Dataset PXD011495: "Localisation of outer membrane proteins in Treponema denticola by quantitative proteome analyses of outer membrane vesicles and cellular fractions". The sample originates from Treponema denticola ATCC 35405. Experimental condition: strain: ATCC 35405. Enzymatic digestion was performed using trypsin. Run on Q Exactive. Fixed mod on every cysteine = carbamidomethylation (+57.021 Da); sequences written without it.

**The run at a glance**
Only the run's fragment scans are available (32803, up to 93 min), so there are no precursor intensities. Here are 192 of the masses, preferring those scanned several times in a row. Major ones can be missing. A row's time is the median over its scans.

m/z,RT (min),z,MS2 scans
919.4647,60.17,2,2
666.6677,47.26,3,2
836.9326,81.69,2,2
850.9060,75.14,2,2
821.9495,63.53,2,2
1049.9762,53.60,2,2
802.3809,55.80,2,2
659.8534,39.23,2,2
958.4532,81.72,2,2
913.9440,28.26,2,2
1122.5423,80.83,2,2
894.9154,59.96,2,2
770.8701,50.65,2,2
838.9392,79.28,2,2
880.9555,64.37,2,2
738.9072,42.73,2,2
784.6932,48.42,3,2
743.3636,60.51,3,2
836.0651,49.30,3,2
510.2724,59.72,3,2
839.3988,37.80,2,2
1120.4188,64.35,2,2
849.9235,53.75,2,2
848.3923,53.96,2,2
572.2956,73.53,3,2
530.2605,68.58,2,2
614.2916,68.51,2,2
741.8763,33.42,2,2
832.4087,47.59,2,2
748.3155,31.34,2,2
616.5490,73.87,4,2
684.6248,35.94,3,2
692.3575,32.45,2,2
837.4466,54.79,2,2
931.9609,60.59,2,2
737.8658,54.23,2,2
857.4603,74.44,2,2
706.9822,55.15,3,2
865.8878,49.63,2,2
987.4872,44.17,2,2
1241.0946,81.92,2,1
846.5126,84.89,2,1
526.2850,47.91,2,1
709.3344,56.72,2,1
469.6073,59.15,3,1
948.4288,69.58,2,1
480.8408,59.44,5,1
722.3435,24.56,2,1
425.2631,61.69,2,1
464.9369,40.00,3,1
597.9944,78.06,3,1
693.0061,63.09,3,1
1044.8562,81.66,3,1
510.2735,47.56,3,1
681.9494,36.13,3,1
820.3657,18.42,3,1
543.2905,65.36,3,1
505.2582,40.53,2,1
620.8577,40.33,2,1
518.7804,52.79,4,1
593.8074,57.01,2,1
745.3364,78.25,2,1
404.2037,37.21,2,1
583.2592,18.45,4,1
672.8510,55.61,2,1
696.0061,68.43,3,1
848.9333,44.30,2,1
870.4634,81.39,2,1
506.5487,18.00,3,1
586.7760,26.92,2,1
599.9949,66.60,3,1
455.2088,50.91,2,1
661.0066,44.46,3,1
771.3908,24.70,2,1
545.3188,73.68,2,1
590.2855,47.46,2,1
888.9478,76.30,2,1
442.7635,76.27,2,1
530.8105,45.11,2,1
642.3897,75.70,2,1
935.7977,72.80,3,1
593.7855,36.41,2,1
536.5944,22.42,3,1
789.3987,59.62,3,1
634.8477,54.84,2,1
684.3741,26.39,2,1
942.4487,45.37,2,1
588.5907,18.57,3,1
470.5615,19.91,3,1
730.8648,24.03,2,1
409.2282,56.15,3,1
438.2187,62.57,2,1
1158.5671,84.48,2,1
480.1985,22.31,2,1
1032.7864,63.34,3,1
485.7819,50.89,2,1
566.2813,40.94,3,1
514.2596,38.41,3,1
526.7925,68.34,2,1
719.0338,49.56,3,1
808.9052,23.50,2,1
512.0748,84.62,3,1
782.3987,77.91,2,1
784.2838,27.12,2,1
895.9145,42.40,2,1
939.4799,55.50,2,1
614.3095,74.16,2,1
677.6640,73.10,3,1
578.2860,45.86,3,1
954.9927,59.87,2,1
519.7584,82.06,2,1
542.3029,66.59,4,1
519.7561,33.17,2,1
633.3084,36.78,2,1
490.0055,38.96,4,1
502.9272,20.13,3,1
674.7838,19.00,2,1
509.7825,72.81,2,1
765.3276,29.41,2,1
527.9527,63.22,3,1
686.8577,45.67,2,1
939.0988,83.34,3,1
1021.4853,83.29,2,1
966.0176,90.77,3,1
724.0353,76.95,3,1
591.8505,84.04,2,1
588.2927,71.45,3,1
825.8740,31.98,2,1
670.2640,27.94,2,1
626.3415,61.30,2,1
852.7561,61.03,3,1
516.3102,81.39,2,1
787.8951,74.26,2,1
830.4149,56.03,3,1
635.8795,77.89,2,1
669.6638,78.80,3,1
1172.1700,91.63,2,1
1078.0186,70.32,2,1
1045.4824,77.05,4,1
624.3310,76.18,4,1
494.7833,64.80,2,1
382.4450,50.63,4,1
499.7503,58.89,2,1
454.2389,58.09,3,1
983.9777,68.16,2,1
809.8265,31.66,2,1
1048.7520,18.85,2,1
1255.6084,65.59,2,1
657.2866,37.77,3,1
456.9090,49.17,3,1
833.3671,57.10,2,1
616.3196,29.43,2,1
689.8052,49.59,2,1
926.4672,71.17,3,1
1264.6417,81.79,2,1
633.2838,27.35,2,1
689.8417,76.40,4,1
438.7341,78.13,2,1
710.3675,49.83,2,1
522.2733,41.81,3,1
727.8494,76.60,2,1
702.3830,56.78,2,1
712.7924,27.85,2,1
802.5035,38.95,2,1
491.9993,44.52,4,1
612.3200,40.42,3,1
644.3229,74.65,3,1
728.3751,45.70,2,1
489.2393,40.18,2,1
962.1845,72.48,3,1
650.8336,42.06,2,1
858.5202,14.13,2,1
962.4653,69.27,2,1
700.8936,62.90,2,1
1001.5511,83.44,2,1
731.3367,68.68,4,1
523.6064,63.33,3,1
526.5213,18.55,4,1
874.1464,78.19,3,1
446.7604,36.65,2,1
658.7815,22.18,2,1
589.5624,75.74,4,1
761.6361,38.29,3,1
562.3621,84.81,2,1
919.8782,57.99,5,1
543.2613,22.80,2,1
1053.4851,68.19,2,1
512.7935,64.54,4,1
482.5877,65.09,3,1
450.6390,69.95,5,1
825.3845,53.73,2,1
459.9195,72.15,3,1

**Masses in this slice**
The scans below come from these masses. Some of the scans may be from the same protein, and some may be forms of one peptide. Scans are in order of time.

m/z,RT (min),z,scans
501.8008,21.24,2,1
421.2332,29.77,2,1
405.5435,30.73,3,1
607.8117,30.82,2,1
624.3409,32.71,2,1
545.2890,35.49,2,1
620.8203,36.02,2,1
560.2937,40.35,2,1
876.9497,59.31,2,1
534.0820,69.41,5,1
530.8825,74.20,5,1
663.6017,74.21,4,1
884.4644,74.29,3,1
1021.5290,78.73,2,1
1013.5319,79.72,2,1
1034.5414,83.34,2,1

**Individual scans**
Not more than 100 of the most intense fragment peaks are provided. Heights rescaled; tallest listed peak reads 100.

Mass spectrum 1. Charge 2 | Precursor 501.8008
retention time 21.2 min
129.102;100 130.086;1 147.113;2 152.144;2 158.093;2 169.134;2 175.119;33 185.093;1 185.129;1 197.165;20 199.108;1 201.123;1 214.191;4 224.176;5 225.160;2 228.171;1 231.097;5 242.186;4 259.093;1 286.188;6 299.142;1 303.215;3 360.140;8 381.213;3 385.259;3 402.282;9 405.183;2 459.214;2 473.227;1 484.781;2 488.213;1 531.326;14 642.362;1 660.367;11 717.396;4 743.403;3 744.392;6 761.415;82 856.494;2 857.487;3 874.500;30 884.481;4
Fragment annotation: y(1)-NH3 = 158.093, y(1) = 175.119, a(2) = 214.191, b(2)-H2O = 224.176, b(2)-NH3 = 225.160, internal VK = 228.171, internal TE = 231.097, b(2) = 242.186, internal EE = 259.093, y(2)-NH3 = 286.188, y(2) = 303.215, internal TEE = 360.140, y(6)++ = 381.213, y(3)-NH3 = 385.259, y(3) = 402.282, internal ITEE = 473.227, y(4) = 531.326, y(5)-H2O = 642.362, y(5) = 660.367, y(6)-H2O = 743.403, y(6)-NH3 = 744.392, y(6) = 761.415, y(7)-H2O = 856.494, y(7) = 874.500
Call: KITEEVKR - 0.99

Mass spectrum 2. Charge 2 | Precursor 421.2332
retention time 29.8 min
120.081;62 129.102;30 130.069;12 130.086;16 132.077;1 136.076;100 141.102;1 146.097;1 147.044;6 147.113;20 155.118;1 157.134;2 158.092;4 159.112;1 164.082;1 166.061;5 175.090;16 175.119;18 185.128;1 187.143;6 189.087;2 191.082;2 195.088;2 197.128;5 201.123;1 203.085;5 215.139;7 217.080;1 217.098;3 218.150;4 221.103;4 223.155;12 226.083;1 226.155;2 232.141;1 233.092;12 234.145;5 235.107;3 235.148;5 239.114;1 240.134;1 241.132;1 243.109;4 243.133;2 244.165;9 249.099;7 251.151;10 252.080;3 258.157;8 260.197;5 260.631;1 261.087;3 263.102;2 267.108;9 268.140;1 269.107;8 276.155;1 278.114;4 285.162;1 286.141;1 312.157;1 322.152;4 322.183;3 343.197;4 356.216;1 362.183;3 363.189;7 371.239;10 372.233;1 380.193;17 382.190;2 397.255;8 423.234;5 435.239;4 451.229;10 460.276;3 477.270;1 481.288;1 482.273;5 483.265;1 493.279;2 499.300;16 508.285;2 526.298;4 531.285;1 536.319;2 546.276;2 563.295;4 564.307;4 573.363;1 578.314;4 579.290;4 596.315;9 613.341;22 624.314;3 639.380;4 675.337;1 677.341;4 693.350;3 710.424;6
Fragment annotation: y(1)-H2O = 129.102, y(1)-NH3 = 130.086, y(1) = 147.113, y(2)-NH3 = 201.123, y(2) = 218.150, b(4)++ = 241.132, b(2) = 269.107, y(3)-H2O = 343.197, b(3) = 382.190, y(4) = 460.276, y(5) = 573.363, b(5) = 624.314, b(6)-H2O = 677.341, y(6) = 710.424
Call: MHIVE[Methyl]AK - 0.40

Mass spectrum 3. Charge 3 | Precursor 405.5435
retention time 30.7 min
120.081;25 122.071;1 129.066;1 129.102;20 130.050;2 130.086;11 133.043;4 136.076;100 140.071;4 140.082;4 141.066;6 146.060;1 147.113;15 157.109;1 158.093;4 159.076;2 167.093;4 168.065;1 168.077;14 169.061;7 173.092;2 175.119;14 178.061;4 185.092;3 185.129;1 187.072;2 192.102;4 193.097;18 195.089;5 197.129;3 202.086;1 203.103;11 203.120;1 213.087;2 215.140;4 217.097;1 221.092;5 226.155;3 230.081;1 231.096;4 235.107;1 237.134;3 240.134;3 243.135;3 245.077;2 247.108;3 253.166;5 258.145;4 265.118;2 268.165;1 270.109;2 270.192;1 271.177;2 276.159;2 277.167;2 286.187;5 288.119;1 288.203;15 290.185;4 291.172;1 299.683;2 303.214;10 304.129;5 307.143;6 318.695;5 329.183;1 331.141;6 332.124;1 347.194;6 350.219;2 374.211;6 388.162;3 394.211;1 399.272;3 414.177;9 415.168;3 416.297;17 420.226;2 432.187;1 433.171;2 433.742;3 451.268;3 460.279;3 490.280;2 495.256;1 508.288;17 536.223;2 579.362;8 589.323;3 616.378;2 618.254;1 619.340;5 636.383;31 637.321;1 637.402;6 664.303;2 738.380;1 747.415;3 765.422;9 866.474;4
Fragment annotation: y(1)-H2O = 129.102, y(1)-NH3 = 130.086, imm. Y = 136.076, y(1) = 147.113, a(2) = 158.093, internal EG-CO = 159.076, b(2)-H2O = 168.077, b(2)-NH3 = 169.061, internal EG = 187.072, internal GY-CO = 193.097, internal TE-CO = 203.103, internal TE-H2O = 213.087, internal GY = 221.092, internal TE = 231.096, internal YT-H2O = 247.108, internal YT = 265.118, internal TEG-H2O = 270.109, internal LR = 270.192, y(2)-NH3 = 286.187, internal TEG = 288.119, y(4)++ = 290.185, y(2) = 303.214, y(5)++ = 318.695, b(3)-H2O = 331.141, b(3)-NH3 = 332.124, y(6)-H2O++ = 374.211, y(3)-NH3 = 399.272, y(3) = 416.297, b(4)-H2O = 432.187, b(4)-NH3 = 433.171, y(7)++ = 433.742, internal GYLR = 490.280, y(4) = 579.362, b(6)-H2O = 618.254, y(5) = 636.383, y(6)-H2O = 747.415, y(6) = 765.422, y(7) = 866.474
Call: QGYTEGYLRK - 0.99

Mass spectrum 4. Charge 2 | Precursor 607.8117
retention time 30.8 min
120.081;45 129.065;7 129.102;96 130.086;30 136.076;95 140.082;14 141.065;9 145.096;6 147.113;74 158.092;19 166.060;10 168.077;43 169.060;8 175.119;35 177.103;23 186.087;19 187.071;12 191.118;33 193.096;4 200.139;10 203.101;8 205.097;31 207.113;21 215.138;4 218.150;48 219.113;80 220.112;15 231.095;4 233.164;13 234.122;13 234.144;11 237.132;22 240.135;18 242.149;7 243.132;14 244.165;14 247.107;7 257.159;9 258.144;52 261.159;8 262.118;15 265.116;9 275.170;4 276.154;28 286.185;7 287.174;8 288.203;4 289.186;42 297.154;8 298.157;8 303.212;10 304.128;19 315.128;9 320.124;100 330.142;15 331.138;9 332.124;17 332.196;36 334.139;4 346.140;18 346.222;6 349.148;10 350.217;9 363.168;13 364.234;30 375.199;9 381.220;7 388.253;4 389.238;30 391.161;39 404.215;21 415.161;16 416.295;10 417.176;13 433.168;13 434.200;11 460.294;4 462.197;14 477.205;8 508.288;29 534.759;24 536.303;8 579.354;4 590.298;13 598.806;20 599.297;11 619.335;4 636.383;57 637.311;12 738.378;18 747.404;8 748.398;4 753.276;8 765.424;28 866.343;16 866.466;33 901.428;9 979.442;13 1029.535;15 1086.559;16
Same neutral mass as scan 3, at another charge and at about the same time. Recurring here: that scan's y(1), y(2), y(3), y(4), y(5), y(6) and y(7).
Fragment annotation: y(1)-H2O = 129.102, y(1)-NH3 = 130.086, imm. Y = 136.076, y(1) = 147.113, a(2) = 158.092, b(2)-H2O = 168.077, b(2)-NH3 = 169.060, b(2) = 186.087, y(2)-NH3 = 286.185, y(2) = 303.212, b(3)-H2O = 331.138, b(3)-NH3 = 332.124, b(3) = 349.148, y(3) = 416.295, b(4)-NH3 = 433.168, b(9)++ = 534.759, y(4) = 579.354, precursor-H2O++ = 598.806, precursor-NH3++ = 599.297, y(5) = 636.383, y(6)-H2O = 747.404, y(6)-NH3 = 748.398, y(6) = 765.424, y(7) = 866.466, y(8) = 1029.535, y(9) = 1086.559
Call: QGYTEGYLRK - 0.99

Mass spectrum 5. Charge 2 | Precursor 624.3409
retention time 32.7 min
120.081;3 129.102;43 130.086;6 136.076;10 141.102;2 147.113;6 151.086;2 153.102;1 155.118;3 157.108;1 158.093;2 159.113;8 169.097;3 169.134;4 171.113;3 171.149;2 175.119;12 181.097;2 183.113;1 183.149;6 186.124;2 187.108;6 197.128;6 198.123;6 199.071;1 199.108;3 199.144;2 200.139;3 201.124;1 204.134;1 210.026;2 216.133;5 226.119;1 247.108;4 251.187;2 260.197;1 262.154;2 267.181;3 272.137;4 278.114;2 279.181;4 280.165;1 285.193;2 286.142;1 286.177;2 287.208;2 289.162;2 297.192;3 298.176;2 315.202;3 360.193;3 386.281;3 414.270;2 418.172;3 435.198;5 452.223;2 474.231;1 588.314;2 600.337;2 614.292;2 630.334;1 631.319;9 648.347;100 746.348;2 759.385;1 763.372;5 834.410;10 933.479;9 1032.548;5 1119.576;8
Fragment annotation: imm. Y = 136.076, y(1)-H2O = 157.108, y(1)-NH3 = 158.093, internal SV-CO = 159.113, internal SV-H2O = 169.097, internal PV-CO = 169.134, internal VA = 171.113, internal VV-CO = 171.149, y(1) = 175.119, internal SV = 187.108, internal PV = 197.128, b(2)-H2O = 198.123, b(2)-NH3 = 199.108, internal VV = 199.144, b(2) = 216.133, y(2)-NH3 = 272.137, internal YN = 278.114, internal VAD = 286.142, internal SVV = 286.177, a(3) = 287.208, y(2) = 289.162, b(3)-H2O = 297.192, b(3)-NH3 = 298.176, b(3) = 315.202, internal PVY = 360.193, b(4) = 414.270, y(3)-NH3 = 435.198, y(3) = 452.223, internal PVYN = 474.231, b(6) = 600.337, y(5)-NH3 = 631.319, y(5) = 648.347, y(6)-NH3 = 746.348, y(6) = 763.372, y(7) = 834.410, y(8) = 933.479, y(9) = 1032.548, y(10) = 1119.576
Call: KSVVADPVYNR - 0.99

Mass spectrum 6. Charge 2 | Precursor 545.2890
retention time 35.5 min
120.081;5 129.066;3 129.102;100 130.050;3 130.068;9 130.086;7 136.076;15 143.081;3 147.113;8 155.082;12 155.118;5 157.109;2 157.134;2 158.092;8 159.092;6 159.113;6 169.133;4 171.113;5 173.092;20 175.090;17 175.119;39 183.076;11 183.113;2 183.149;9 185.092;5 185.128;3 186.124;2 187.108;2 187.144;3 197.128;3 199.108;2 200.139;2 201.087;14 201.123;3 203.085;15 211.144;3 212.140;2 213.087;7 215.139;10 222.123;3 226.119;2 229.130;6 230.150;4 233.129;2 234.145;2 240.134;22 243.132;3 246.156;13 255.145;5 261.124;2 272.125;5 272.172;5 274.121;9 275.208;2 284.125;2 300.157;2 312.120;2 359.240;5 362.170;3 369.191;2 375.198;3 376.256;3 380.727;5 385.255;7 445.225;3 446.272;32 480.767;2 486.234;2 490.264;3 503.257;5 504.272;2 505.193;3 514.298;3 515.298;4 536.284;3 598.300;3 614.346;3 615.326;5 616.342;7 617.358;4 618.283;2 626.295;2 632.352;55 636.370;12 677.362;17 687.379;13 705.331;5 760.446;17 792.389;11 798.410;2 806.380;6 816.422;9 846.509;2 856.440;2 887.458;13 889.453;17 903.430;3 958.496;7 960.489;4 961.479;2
Fragment annotation: y(1)-H2O = 157.109, y(1)-NH3 = 158.092, imm. W = 159.092, a(2) = 173.092, y(1) = 175.119, b(2)-H2O = 183.076, b(2) = 201.087, y(2)-NH3 = 229.130, y(2) = 246.156, b(3)-H2O = 312.120, y(3) = 359.240, y(6)++ = 380.727, y(4) = 446.272, y(8)++ = 480.767, internal KWSL = 515.298, precursor-H2O++ = 536.284, y(5)-H2O = 614.346, y(5)-NH3 = 615.326, b(5)-H2O = 626.295, y(5) = 632.352, y(6) = 760.446
Call: EAEKWSLAR - 0.99
Apparently also in the isolation window: MAAEALQEAR, 2+, precursor 545.27. Ions: b(2) = 203.085, b(3) = 274.121, y(3) = 375.198, y(4) = 503.257, y(5) = 616.342, y(6) = 687.379, y(7) = 816.422, y(8) = 887.458, y(9) = 958.496

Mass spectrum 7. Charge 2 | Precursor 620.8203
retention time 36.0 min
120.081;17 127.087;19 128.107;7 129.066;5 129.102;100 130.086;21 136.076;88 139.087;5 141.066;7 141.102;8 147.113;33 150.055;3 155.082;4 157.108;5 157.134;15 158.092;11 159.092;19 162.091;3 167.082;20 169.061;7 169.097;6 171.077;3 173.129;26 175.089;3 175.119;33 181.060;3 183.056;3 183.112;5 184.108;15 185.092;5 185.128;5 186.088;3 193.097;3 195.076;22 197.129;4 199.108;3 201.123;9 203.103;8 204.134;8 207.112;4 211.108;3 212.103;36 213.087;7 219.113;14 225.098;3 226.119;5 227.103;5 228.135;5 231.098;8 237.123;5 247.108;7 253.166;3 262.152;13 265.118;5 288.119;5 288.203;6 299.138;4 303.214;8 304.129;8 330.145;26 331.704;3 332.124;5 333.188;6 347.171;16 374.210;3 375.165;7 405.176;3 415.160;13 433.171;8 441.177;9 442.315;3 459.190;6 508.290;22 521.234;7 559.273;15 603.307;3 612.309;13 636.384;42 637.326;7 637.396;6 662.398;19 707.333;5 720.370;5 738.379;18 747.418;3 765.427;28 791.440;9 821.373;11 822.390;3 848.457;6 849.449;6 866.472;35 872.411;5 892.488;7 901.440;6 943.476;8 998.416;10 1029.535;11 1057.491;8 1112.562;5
Against scan 4, this peptide measures about 26.02 Da heavier. Shared peaks include scan 4's y(1), y(2), y(5), y(6), y(7) and y(8). Moved by the same mass: that scan's b(2) to 212.103, b(3) to 375.165.
Fragment annotation: a(1) = 127.087, y(1)-H2O = 129.102, y(1)-NH3 = 130.086, imm. Y = 136.076, y(1) = 147.113, b(1) = 155.082, a(2) = 184.108, b(2)-NH3 = 195.076, b(2) = 212.103, internal TEG = 288.119, y(2) = 303.214, a(3) = 347.171, y(6)-H2O++ = 374.210, b(3) = 375.165, b(4)-NH3 = 459.190, precursor-NH3++ = 612.309, y(5) = 636.384, y(6)-H2O = 747.418, y(6) = 765.427, y(7)-H2O = 848.457, y(7)-NH3 = 849.449, y(7) = 866.472, y(8) = 1029.535
Call: [Delta:H(2)C(2)]-QGYTEGYLRK - 0.85

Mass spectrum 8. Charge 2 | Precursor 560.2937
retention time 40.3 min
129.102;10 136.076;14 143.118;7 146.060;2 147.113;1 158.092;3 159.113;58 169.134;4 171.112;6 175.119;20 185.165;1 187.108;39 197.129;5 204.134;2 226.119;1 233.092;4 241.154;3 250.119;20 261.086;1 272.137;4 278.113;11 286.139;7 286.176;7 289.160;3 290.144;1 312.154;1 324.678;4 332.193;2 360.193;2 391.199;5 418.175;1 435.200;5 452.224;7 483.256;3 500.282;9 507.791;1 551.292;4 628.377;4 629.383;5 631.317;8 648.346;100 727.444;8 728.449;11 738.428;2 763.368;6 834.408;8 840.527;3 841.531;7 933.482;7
Relative to scan 5, this peptide measures about 128.09 Da lighter. Shared peaks include scan 5's y(1), y(2), y(3), y(5), y(6), y(7) and y(8). Moved by the same mass: that scan's b(3) to 187.108 (b(2) here), b(4) to 286.176 (b(3) here).
Fragment annotation: imm. Y = 136.076, internal VA-CO = 143.118, y(1)-NH3 = 158.092, a(2) = 159.113, internal PV-CO = 169.134, internal VA = 171.112, y(1) = 175.119, b(2) = 187.108, internal PV = 197.129, internal YN-CO = 250.119, y(2)-NH3 = 272.137, internal YN = 278.113, internal VAD = 286.139, b(3) = 286.176, y(2) = 289.160, internal DPV = 312.154, y(5)++ = 324.678, internal PVY = 360.193, y(3)-NH3 = 435.200, y(3) = 452.224, y(4) = 551.292, y(5)-NH3 = 631.317, y(5) = 648.346, y(6) = 763.368, y(7) = 834.408, y(8) = 933.482
Call: SVVADPVYNR - 0.99

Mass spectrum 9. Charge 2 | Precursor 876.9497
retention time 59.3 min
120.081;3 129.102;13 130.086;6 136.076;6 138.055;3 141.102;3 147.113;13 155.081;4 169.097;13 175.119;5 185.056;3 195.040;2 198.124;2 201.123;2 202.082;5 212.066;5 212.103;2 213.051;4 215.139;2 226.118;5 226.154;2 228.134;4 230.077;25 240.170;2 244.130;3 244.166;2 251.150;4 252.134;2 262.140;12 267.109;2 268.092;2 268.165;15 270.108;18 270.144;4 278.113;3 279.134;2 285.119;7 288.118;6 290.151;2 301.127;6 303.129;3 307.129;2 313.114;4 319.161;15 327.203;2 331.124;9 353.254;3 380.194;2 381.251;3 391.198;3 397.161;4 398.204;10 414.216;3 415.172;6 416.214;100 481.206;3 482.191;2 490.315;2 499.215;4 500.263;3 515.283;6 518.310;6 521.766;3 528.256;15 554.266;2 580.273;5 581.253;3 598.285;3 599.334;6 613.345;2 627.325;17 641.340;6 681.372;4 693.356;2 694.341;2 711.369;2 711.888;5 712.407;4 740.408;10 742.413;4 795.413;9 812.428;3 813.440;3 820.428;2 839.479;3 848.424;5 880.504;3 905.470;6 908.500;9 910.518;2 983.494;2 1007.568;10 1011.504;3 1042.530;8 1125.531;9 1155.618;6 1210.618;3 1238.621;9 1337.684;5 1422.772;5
Fragment annotation: y(1)-H2O = 129.102, y(1)-NH3 = 130.086, imm. Y = 136.076, internal PA-CO = 141.102, y(1) = 147.113, internal PG = 155.081, internal PA = 169.097, a(2) = 202.082, b(2)-H2O = 212.066, b(2)-NH3 = 213.051, internal NI = 228.134, b(2) = 230.077, y(2)-H2O = 244.130, internal IH = 251.150, internal TPA-H2O = 252.134, y(2) = 262.140, internal PAV = 268.165, internal PGD = 270.108, internal TPA = 270.144, internal YN = 278.113, internal HY = 301.127, a(3) = 303.129, b(3)-H2O = 313.114, y(3) = 319.161, internal NIV = 327.203, b(3) = 331.124, internal PAVI = 381.251, internal YNI = 391.198, y(4)-H2O = 398.204, internal IHY = 414.216, internal HYN = 415.172, y(4) = 416.214, b(5)-H2O = 481.206, b(5)-NH3 = 482.191, b(5) = 499.215, y(5) = 515.283, internal PAVIH = 518.310, y(9)++ = 521.766, internal IHYN = 528.256, b(10)-H2O++ = 554.266, b(6)-H2O = 580.273, b(6)-NH3 = 581.253, b(6) = 598.285, internal PAVIHY = 681.372, b(7)-H2O = 693.356, b(7)-NH3 = 694.341, b(7) = 711.369, y(13)++ = 711.888, y(7) = 742.413, a(8) = 820.428, b(8) = 848.424, y(8) = 905.470, y(9) = 1042.530, b(10) = 1125.531, y(10) = 1155.618, a(11) = 1210.618, b(11) = 1238.621, b(12) = 1337.684, y(13) = 1422.772
Call: DNTPAVIHYNIVPGDK - 0.99

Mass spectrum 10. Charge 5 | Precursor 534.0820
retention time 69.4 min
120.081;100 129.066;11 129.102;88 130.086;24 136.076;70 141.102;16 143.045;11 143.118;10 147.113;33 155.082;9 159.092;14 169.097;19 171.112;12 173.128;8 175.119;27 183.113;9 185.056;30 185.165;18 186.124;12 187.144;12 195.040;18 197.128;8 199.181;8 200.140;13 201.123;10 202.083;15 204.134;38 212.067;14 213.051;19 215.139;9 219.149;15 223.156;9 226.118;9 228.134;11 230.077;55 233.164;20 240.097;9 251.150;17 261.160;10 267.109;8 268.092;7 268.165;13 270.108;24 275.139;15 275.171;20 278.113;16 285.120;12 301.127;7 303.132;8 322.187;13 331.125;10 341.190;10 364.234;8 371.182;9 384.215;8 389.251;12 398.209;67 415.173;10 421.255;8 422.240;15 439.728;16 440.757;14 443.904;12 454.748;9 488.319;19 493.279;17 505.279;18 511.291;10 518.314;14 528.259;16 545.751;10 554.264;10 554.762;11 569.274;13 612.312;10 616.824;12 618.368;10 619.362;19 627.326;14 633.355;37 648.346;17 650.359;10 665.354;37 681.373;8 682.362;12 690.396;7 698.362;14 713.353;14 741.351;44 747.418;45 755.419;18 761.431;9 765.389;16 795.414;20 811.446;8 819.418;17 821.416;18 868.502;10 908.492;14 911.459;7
Compared with scan 9, this peptide measures about 913.49 Da heavier. Recurring here: scan 9's b(2), b(3) and y(1).
Fragment annotation: imm. F = 120.081, y(1)-H2O = 129.102, y(1)-NH3 = 130.086, imm. Y = 136.076, y(1) = 147.113, y(2)-H2O = 186.124, a(2) = 202.083, y(2) = 204.134, b(2)-H2O = 212.067, b(2)-NH3 = 213.051, b(2) = 230.077, internal PAV = 268.165, internal PGD = 270.108, y(3) = 275.171, a(3) = 303.132, b(3) = 331.125, internal LHI = 364.234, internal HYN = 415.173, internal AVIH = 421.255, y(4) = 422.240, y(12)+++ = 443.904, y(5)-CH4SO = 505.279, internal PGDKL = 511.291, internal IHYN = 528.259, b(10)-H2O++ = 554.264, b(10)-NH3++ = 554.762, y(5) = 569.274, y(11)++ = 616.824, y(12)-CH4SO++ = 633.355, internal PGDKLH = 648.346, y(12)++ = 665.354, internal PAVIHY = 681.373, y(6) = 682.362, y(7)-CH4SO = 755.419, y(7) = 819.418, y(8)-CH4SO = 868.502
Call: DNTPAVIHYNIVPGDKLHIM[Oxidation]FAGK - 0.90

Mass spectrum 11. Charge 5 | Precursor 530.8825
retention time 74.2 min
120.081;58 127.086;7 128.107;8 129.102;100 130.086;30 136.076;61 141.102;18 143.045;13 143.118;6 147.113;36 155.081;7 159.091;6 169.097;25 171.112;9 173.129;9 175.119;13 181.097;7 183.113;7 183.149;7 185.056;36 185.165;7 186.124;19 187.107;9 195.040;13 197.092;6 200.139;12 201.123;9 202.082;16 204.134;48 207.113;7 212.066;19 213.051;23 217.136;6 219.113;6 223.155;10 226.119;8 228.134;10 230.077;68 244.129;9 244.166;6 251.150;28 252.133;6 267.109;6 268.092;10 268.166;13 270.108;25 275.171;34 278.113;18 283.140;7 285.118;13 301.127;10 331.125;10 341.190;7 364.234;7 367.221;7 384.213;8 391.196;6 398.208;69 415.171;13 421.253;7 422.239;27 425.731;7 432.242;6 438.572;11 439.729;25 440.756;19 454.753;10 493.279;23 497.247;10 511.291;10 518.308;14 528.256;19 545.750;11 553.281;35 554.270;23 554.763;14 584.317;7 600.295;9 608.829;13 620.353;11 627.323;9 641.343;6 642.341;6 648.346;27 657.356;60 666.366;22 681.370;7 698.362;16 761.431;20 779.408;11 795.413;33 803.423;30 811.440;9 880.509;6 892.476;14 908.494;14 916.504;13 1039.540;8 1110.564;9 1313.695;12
Against scan 10, this peptide measures about 16.00 Da lighter. Recurring here: that scan's b(2), b(3), y(1), y(2), y(3) and y(4). Shifted by that mass, divided by the ion's charge: that scan's y(5) to 553.281, y(6) to 666.366, y(7) to 803.423, y(11)++ to 608.829, y(12)++ to 657.356.
Fragment annotation: imm. F = 120.081, internal PG-CO = 127.086, y(1)-H2O = 129.102, y(1)-NH3 = 130.086, imm. Y = 136.076, internal PA-CO = 141.102, internal AV-CO = 143.118, y(1) = 147.113, internal PG = 155.081, internal PA = 169.097, internal AV = 171.112, y(2)-H2O = 186.124, y(2)-NH3 = 187.107, internal NI-CO = 200.139, a(2) = 202.082, y(2) = 204.134, b(2)-H2O = 212.066, b(2)-NH3 = 213.051, internal FA = 219.113, internal IH-CO = 223.155, internal NI = 228.134, b(2) = 230.077, internal DK = 244.129, internal IH = 251.150, internal PAV = 268.166, internal PGD = 270.108, y(3) = 275.171, internal YN = 278.113, internal HY = 301.127, b(3) = 331.125, internal LHI = 364.234, internal YNI = 391.196, internal HYN = 415.171, internal AVIH = 421.253, y(4) = 422.239, y(12)+++ = 438.572, b(9)-H2O++ = 497.247, internal PAVIH = 518.308, internal IHYN = 528.256, y(5) = 553.281, y(11)++ = 608.829, y(12)-H2O++ = 648.346, y(12)++ = 657.356, y(6) = 666.366, internal PAVIHY = 681.370, y(7) = 803.423, y(15)-H2O++ = 811.440, y(8) = 916.504, y(12) = 1313.695
Call: DNTPAVIHYNIVPGDKLHIMFAGK - 0.99

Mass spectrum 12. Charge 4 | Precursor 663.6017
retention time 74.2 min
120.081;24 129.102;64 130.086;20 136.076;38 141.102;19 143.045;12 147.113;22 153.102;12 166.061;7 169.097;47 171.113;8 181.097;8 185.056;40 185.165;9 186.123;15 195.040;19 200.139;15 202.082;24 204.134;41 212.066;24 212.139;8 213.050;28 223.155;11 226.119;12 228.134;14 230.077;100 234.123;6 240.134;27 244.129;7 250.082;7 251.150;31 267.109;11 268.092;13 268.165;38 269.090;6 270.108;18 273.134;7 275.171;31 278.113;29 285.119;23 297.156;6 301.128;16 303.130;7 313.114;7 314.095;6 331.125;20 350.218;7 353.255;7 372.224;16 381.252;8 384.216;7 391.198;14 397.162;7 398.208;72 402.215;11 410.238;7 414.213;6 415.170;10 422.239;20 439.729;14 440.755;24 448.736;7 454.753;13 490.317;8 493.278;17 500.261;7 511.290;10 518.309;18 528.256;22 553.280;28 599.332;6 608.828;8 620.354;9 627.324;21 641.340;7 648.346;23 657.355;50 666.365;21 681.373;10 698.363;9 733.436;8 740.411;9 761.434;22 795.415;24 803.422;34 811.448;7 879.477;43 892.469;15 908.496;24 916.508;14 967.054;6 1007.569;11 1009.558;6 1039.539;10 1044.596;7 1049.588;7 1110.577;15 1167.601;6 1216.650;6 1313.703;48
Fragment annotation: imm. F = 120.081, y(1)-H2O = 129.102, y(1)-NH3 = 130.086, imm. Y = 136.076, y(1) = 147.113, y(2)-H2O = 186.123, a(2) = 202.082, y(2) = 204.134, b(2)-H2O = 212.066, b(2)-NH3 = 213.050, b(2) = 230.077, internal PAV = 268.165, internal PGD = 270.108, y(3) = 275.171, a(3) = 303.130, b(3)-H2O = 313.114, b(3)-NH3 = 314.095, b(3) = 331.125, internal VIH = 350.218, internal PAVI = 381.252, internal YNI = 391.198, y(7)++ = 402.215, internal IHY = 414.213, internal HYN = 415.170, y(4) = 422.239, internal PGDKL = 511.290, internal PAVIH = 518.309, internal IHYN = 528.256, y(5) = 553.280, y(11)++ = 608.828, y(12)-H2O++ = 648.346, y(12)++ = 657.355, y(6) = 666.365, internal PAVIHY = 681.373, y(7) = 803.422, y(15)-H2O++ = 811.448, y(8) = 916.508, y(9) = 1044.596, y(11) = 1216.650, y(12) = 1313.703
Call: DNTPAVIHYNIVPGDKLHIMFAGK via the M+1 peak - 0.98

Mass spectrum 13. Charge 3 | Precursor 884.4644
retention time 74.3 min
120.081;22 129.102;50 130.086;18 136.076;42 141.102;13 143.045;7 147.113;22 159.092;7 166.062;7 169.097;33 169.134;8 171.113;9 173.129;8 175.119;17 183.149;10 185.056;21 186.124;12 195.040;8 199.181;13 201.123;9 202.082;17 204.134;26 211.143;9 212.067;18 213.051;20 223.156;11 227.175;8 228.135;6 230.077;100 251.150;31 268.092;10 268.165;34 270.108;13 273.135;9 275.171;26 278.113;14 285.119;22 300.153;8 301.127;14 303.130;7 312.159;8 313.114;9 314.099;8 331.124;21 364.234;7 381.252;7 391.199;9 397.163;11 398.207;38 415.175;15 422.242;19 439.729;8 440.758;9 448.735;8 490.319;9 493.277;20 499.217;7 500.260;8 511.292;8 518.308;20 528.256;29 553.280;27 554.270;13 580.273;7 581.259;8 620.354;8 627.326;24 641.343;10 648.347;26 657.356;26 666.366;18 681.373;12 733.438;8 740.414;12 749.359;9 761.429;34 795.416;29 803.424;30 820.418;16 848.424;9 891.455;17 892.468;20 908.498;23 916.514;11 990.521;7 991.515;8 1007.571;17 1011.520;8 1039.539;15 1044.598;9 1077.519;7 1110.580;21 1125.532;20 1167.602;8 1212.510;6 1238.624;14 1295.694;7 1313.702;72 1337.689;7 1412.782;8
Fragment annotation: imm. F = 120.081, y(1)-H2O = 129.102, y(1)-NH3 = 130.086, imm. Y = 136.076, internal PA-CO = 141.102, y(1) = 147.113, internal PA = 169.097, internal AV = 171.113, y(2)-H2O = 186.124, a(2) = 202.082, y(2) = 204.134, b(2)-H2O = 212.067, b(2)-NH3 = 213.051, internal IH-CO = 223.156, internal NI = 228.135, b(2) = 230.077, internal IH = 251.150, internal PAV = 268.165, internal PGD = 270.108, y(3) = 275.171, internal YN = 278.113, a(3) = 303.130, b(3)-H2O = 313.114, b(3)-NH3 = 314.099, b(3) = 331.124, internal LHI = 364.234, internal PAVI = 381.252, internal YNI = 391.199, internal PGDK = 398.207, internal HYN = 415.175, y(4) = 422.242, b(5) = 499.217, internal PGDKL = 511.292, internal PAVIH = 518.308, internal IHYN = 528.256, y(5) = 553.280, b(10)-H2O++ = 554.270, b(6)-H2O = 580.273, b(6)-NH3 = 581.259, y(12)-H2O++ = 648.347, y(12)++ = 657.356, y(6) = 666.366, internal PAVIHY = 681.373, y(7) = 803.424, b(8) = 848.424, y(8) = 916.514, y(9) = 1044.598, b(10) = 1125.532, b(11) = 1238.624, y(12)-H2O = 1295.694, y(12) = 1313.702, b(12) = 1337.689, y(13) = 1412.782
Call: DNTPAVIHYNIVPGDKLHIMFAGK via the M+1 peak - 0.99

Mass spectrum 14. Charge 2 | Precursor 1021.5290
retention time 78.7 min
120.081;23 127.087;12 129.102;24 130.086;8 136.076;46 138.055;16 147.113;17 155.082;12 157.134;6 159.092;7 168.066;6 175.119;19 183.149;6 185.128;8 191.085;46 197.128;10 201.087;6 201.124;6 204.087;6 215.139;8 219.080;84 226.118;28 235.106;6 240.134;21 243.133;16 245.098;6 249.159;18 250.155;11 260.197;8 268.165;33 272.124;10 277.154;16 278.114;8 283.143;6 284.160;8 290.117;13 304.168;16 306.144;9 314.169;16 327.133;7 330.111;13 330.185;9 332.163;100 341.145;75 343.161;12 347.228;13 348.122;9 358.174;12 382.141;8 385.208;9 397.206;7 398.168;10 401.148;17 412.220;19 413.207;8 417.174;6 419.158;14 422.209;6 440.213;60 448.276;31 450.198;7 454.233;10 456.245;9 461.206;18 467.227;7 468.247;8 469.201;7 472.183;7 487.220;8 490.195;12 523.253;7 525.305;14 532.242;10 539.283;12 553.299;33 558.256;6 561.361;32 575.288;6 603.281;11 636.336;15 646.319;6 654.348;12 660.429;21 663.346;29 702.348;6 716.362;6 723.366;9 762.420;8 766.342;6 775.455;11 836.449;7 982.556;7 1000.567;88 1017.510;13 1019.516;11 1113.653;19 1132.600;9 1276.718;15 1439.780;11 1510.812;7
Fragment annotation: y(1)-H2O = 129.102, y(1)-NH3 = 130.086, imm. Y = 136.076, y(1) = 147.113, b(2)-CH4SO = 155.082, a(2) = 191.085, b(2) = 219.080, y(2) = 260.197, b(3)-CH4SO = 268.165, internal EAA = 272.124, a(3) = 304.168, internal AAY = 306.144, internal AIE = 314.169, b(3) = 332.163, internal PQD = 341.145, internal QDV = 343.161, y(3) = 347.228, internal AIEA = 385.208, b(4)-CH4SO = 397.206, internal AYY = 398.168, internal PQDV = 440.213, y(4) = 448.276, internal LPQD = 454.233, internal QDVL = 456.245, b(4) = 461.206, b(5)-CH4SO = 468.247, b(5) = 532.242, b(6)-CH4SO = 539.283, internal PQDVL = 553.299, y(5) = 561.361, a(6) = 575.288, b(6) = 603.281, internal PQDVLT = 654.348, y(6) = 660.429, b(7)-CH4SO = 702.348, b(7) = 766.342, y(7) = 775.455, y(9)-H2O = 982.556, y(9) = 1000.567, y(10) = 1113.653, y(11) = 1276.718, y(12) = 1439.780, y(13) = 1510.812
Call: M[Oxidation]AIEAAYYLPQDVLTSLK - 0.99

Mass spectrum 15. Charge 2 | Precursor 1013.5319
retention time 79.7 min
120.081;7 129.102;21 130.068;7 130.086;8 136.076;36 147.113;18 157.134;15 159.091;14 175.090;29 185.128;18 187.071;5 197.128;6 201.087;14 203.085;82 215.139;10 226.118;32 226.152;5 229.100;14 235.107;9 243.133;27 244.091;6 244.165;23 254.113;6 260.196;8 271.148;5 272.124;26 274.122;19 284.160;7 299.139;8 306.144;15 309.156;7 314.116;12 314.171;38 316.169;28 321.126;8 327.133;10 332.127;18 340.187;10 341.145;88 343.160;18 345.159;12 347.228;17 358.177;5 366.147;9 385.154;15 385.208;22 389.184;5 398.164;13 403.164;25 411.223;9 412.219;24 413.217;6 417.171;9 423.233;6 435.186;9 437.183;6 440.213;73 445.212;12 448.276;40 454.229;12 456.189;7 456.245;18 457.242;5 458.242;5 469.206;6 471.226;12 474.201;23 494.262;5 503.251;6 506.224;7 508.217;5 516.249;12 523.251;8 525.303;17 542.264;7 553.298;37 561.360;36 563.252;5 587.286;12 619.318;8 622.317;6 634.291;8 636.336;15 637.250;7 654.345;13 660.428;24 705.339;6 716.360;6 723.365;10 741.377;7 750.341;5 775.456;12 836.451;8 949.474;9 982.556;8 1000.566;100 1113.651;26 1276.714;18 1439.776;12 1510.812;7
Compared with scan 14, the neutral mass is about 15.99 Da lighter. Recurring here: that scan's y(5), y(6), y(7), y(9), y(10), y(11), y(12) and y(13). Moved by the same mass: scan 14's b(2) to 203.085, b(3) to 316.169, b(4) to 445.212, b(5) to 516.249, b(6) to 587.286.
Fragment annotation: y(1)-H2O = 129.102, y(1)-NH3 = 130.086, imm. Y = 136.076, y(1) = 147.113, a(2) = 175.090, b(2) = 203.085, internal EAA-H2O = 254.113, y(2) = 260.196, internal EAA = 272.124, internal AAY = 306.144, internal AIE = 314.171, b(3) = 316.169, internal PQD = 341.145, internal QDV = 343.160, y(3) = 347.228, internal AIEA = 385.208, internal EAAY = 435.186, internal PQDV = 440.213, b(4) = 445.212, y(4) = 448.276, internal LPQD = 454.229, internal QDVL = 456.245, internal AAYY = 469.206, b(5) = 516.249, internal PQDVL = 553.298, y(5) = 561.360, b(6) = 587.286, internal PQDVLT = 654.345, y(6) = 660.428, b(7) = 750.341, y(7) = 775.456, y(9)-H2O = 982.556, y(9) = 1000.566, y(10) = 1113.651, y(11) = 1276.714, y(12) = 1439.776, y(13) = 1510.812
Call: MAIEAAYYLPQDVLTSLK - 0.99

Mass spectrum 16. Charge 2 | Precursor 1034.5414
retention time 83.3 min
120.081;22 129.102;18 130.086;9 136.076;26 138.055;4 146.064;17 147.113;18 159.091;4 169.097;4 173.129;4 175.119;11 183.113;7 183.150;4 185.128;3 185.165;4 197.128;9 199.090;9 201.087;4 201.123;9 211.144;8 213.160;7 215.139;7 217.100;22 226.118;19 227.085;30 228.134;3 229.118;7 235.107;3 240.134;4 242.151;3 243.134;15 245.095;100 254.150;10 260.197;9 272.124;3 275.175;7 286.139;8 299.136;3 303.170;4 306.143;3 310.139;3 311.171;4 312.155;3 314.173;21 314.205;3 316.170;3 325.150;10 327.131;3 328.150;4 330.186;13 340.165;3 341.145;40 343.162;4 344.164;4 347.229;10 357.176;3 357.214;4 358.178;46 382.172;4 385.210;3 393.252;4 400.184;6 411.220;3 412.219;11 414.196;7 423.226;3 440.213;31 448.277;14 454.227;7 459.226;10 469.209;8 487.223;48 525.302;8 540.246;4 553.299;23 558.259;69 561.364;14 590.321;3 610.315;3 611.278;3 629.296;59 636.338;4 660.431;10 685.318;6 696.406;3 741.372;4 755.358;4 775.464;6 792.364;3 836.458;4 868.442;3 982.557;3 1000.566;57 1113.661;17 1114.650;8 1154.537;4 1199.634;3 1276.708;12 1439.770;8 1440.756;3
Against scan 14, the neutral mass is about 26.02 Da heavier. Recurring here: that scan's y(3), y(4), y(5), y(6), y(9), y(10), y(11) and y(12). Moved by the same mass: scan 14's b(3) to 358.178, b(4) to 487.223, b(5) to 558.259, b(6) to 629.296, b(7) to 792.364.
Fragment annotation: y(1)-H2O = 129.102, y(1)-NH3 = 130.086, imm. Y = 136.076, a(1) = 146.064, y(1) = 147.113, internal SL-CO = 173.129, internal SL-H2O = 183.113, internal LP-CO = 183.150, internal AI = 185.128, internal VL-CO = 185.165, internal LT-H2O = 197.128, internal EA = 201.087, internal SL = 201.123, internal LP = 211.144, internal VL = 213.160, internal LT = 215.139, a(2) = 217.100, internal PQ = 226.118, b(2)-H2O = 227.085, internal AY = 235.107, internal IE = 243.134, b(2) = 245.095, y(2) = 260.197, internal EAA = 272.124, internal AAY = 306.143, internal AIE = 314.173, internal VLT = 314.205, internal YY = 327.131, a(3) = 330.186, b(3)-H2O = 340.165, internal PQD = 341.145, internal QDV = 343.162, y(3) = 347.229, b(3) = 358.178, internal AIEA = 385.210, b(4)-CH4SO = 423.226, internal PQDV = 440.213, y(4) = 448.277, internal LPQD = 454.227, a(4) = 459.226, b(4)-H2O = 469.209, b(4) = 487.223, b(5)-H2O = 540.246, internal PQDVL = 553.299, b(5) = 558.259, y(5) = 561.364, b(6) = 629.296, y(6) = 660.431, b(7) = 792.364, y(9)-H2O = 982.557, y(9) = 1000.566, y(10) = 1113.661, y(11) = 1276.708, y(12) = 1439.770
Call: [Delta:H(2)C(2)]-M[Oxidation]AIEAAYYLPQDVLTSLK - 0.90

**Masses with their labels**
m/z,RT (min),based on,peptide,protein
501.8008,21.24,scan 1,KITEEVKR,"Hydro-lyase, tartrate/fumarate family, alpha subunit (Q73MI8)"
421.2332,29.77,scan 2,MHIVE[Methyl]AK (only a guess),"Hydro-lyase, tartrate/fumarate family, alpha subunit (Q73MI8), if the peptide is right"
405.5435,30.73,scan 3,QGYTEGYLRK,"Hydro-lyase, tartrate/fumarate family, alpha subunit (Q73MI8)"
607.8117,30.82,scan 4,QGYTEGYLRK,"Hydro-lyase, tartrate/fumarate family, alpha subunit (Q73MI8)"
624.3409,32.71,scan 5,KSVVADPVYNR,"Hydro-lyase, tartrate/fumarate family, alpha subunit (Q73MI8)"
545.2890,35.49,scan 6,EAEKWSLAR,"Hydro-lyase, tartrate/fumarate family, alpha subunit (Q73MI8)"
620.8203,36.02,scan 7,[Delta:H(2)C(2)]-QGYTEGYLRK,"Hydro-lyase, tartrate/fumarate family, alpha subunit (Q73MI8)"
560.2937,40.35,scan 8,SVVADPVYNR,"Hydro-lyase, tartrate/fumarate family, alpha subunit (Q73MI8)"
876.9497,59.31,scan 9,DNTPAVIHYNIVPGDK,"Hydro-lyase, tartrate/fumarate family, alpha subunit (Q73MI8)"
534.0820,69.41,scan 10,DNTPAVIHYNIVPGDKLHIM[Oxidation]FAGK,"Hydro-lyase, tartrate/fumarate family, alpha subunit (Q73MI8)"
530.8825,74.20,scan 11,DNTPAVIHYNIVPGDKLHIMFAGK,"Hydro-lyase, tartrate/fumarate family, alpha subunit (Q73MI8)"
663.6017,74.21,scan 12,DNTPAVIHYNIVPGDKLHIMFAGK via the M+1 peak,"Hydro-lyase, tartrate/fumarate family, alpha subunit (Q73MI8)"
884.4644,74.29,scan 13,DNTPAVIHYNIVPGDKLHIMFAGK via the M+1 peak,"Hydro-lyase, tartrate/fumarate family, alpha subunit (Q73MI8)"
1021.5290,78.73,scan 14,M[Oxidation]AIEAAYYLPQDVLTSLK,"Hydro-lyase, tartrate/fumarate family, alpha subunit (Q73MI8)"
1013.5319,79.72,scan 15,MAIEAAYYLPQDVLTSLK,"Hydro-lyase, tartrate/fumarate family, alpha subunit (Q73MI8)"
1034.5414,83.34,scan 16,[Delta:H(2)C(2)]-M[Oxidation]AIEAAYYLPQDVLTSLK,"Hydro-lyase, tartrate/fumarate family, alpha subunit (Q73MI8)"

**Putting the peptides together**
- Scans 1, 3, 4, 5, 6, 7, 8, 9, 10, 11, 12, 13, 14, 15 and 16: 8 peptides of Hydro-lyase, tartrate/fumarate family, alpha subunit (TDE_1520, Q73MI8). These scans cover residues 8-33, 37-45, 99-118 and 123-146 of its 281 residues. Scan 2 may belong here too.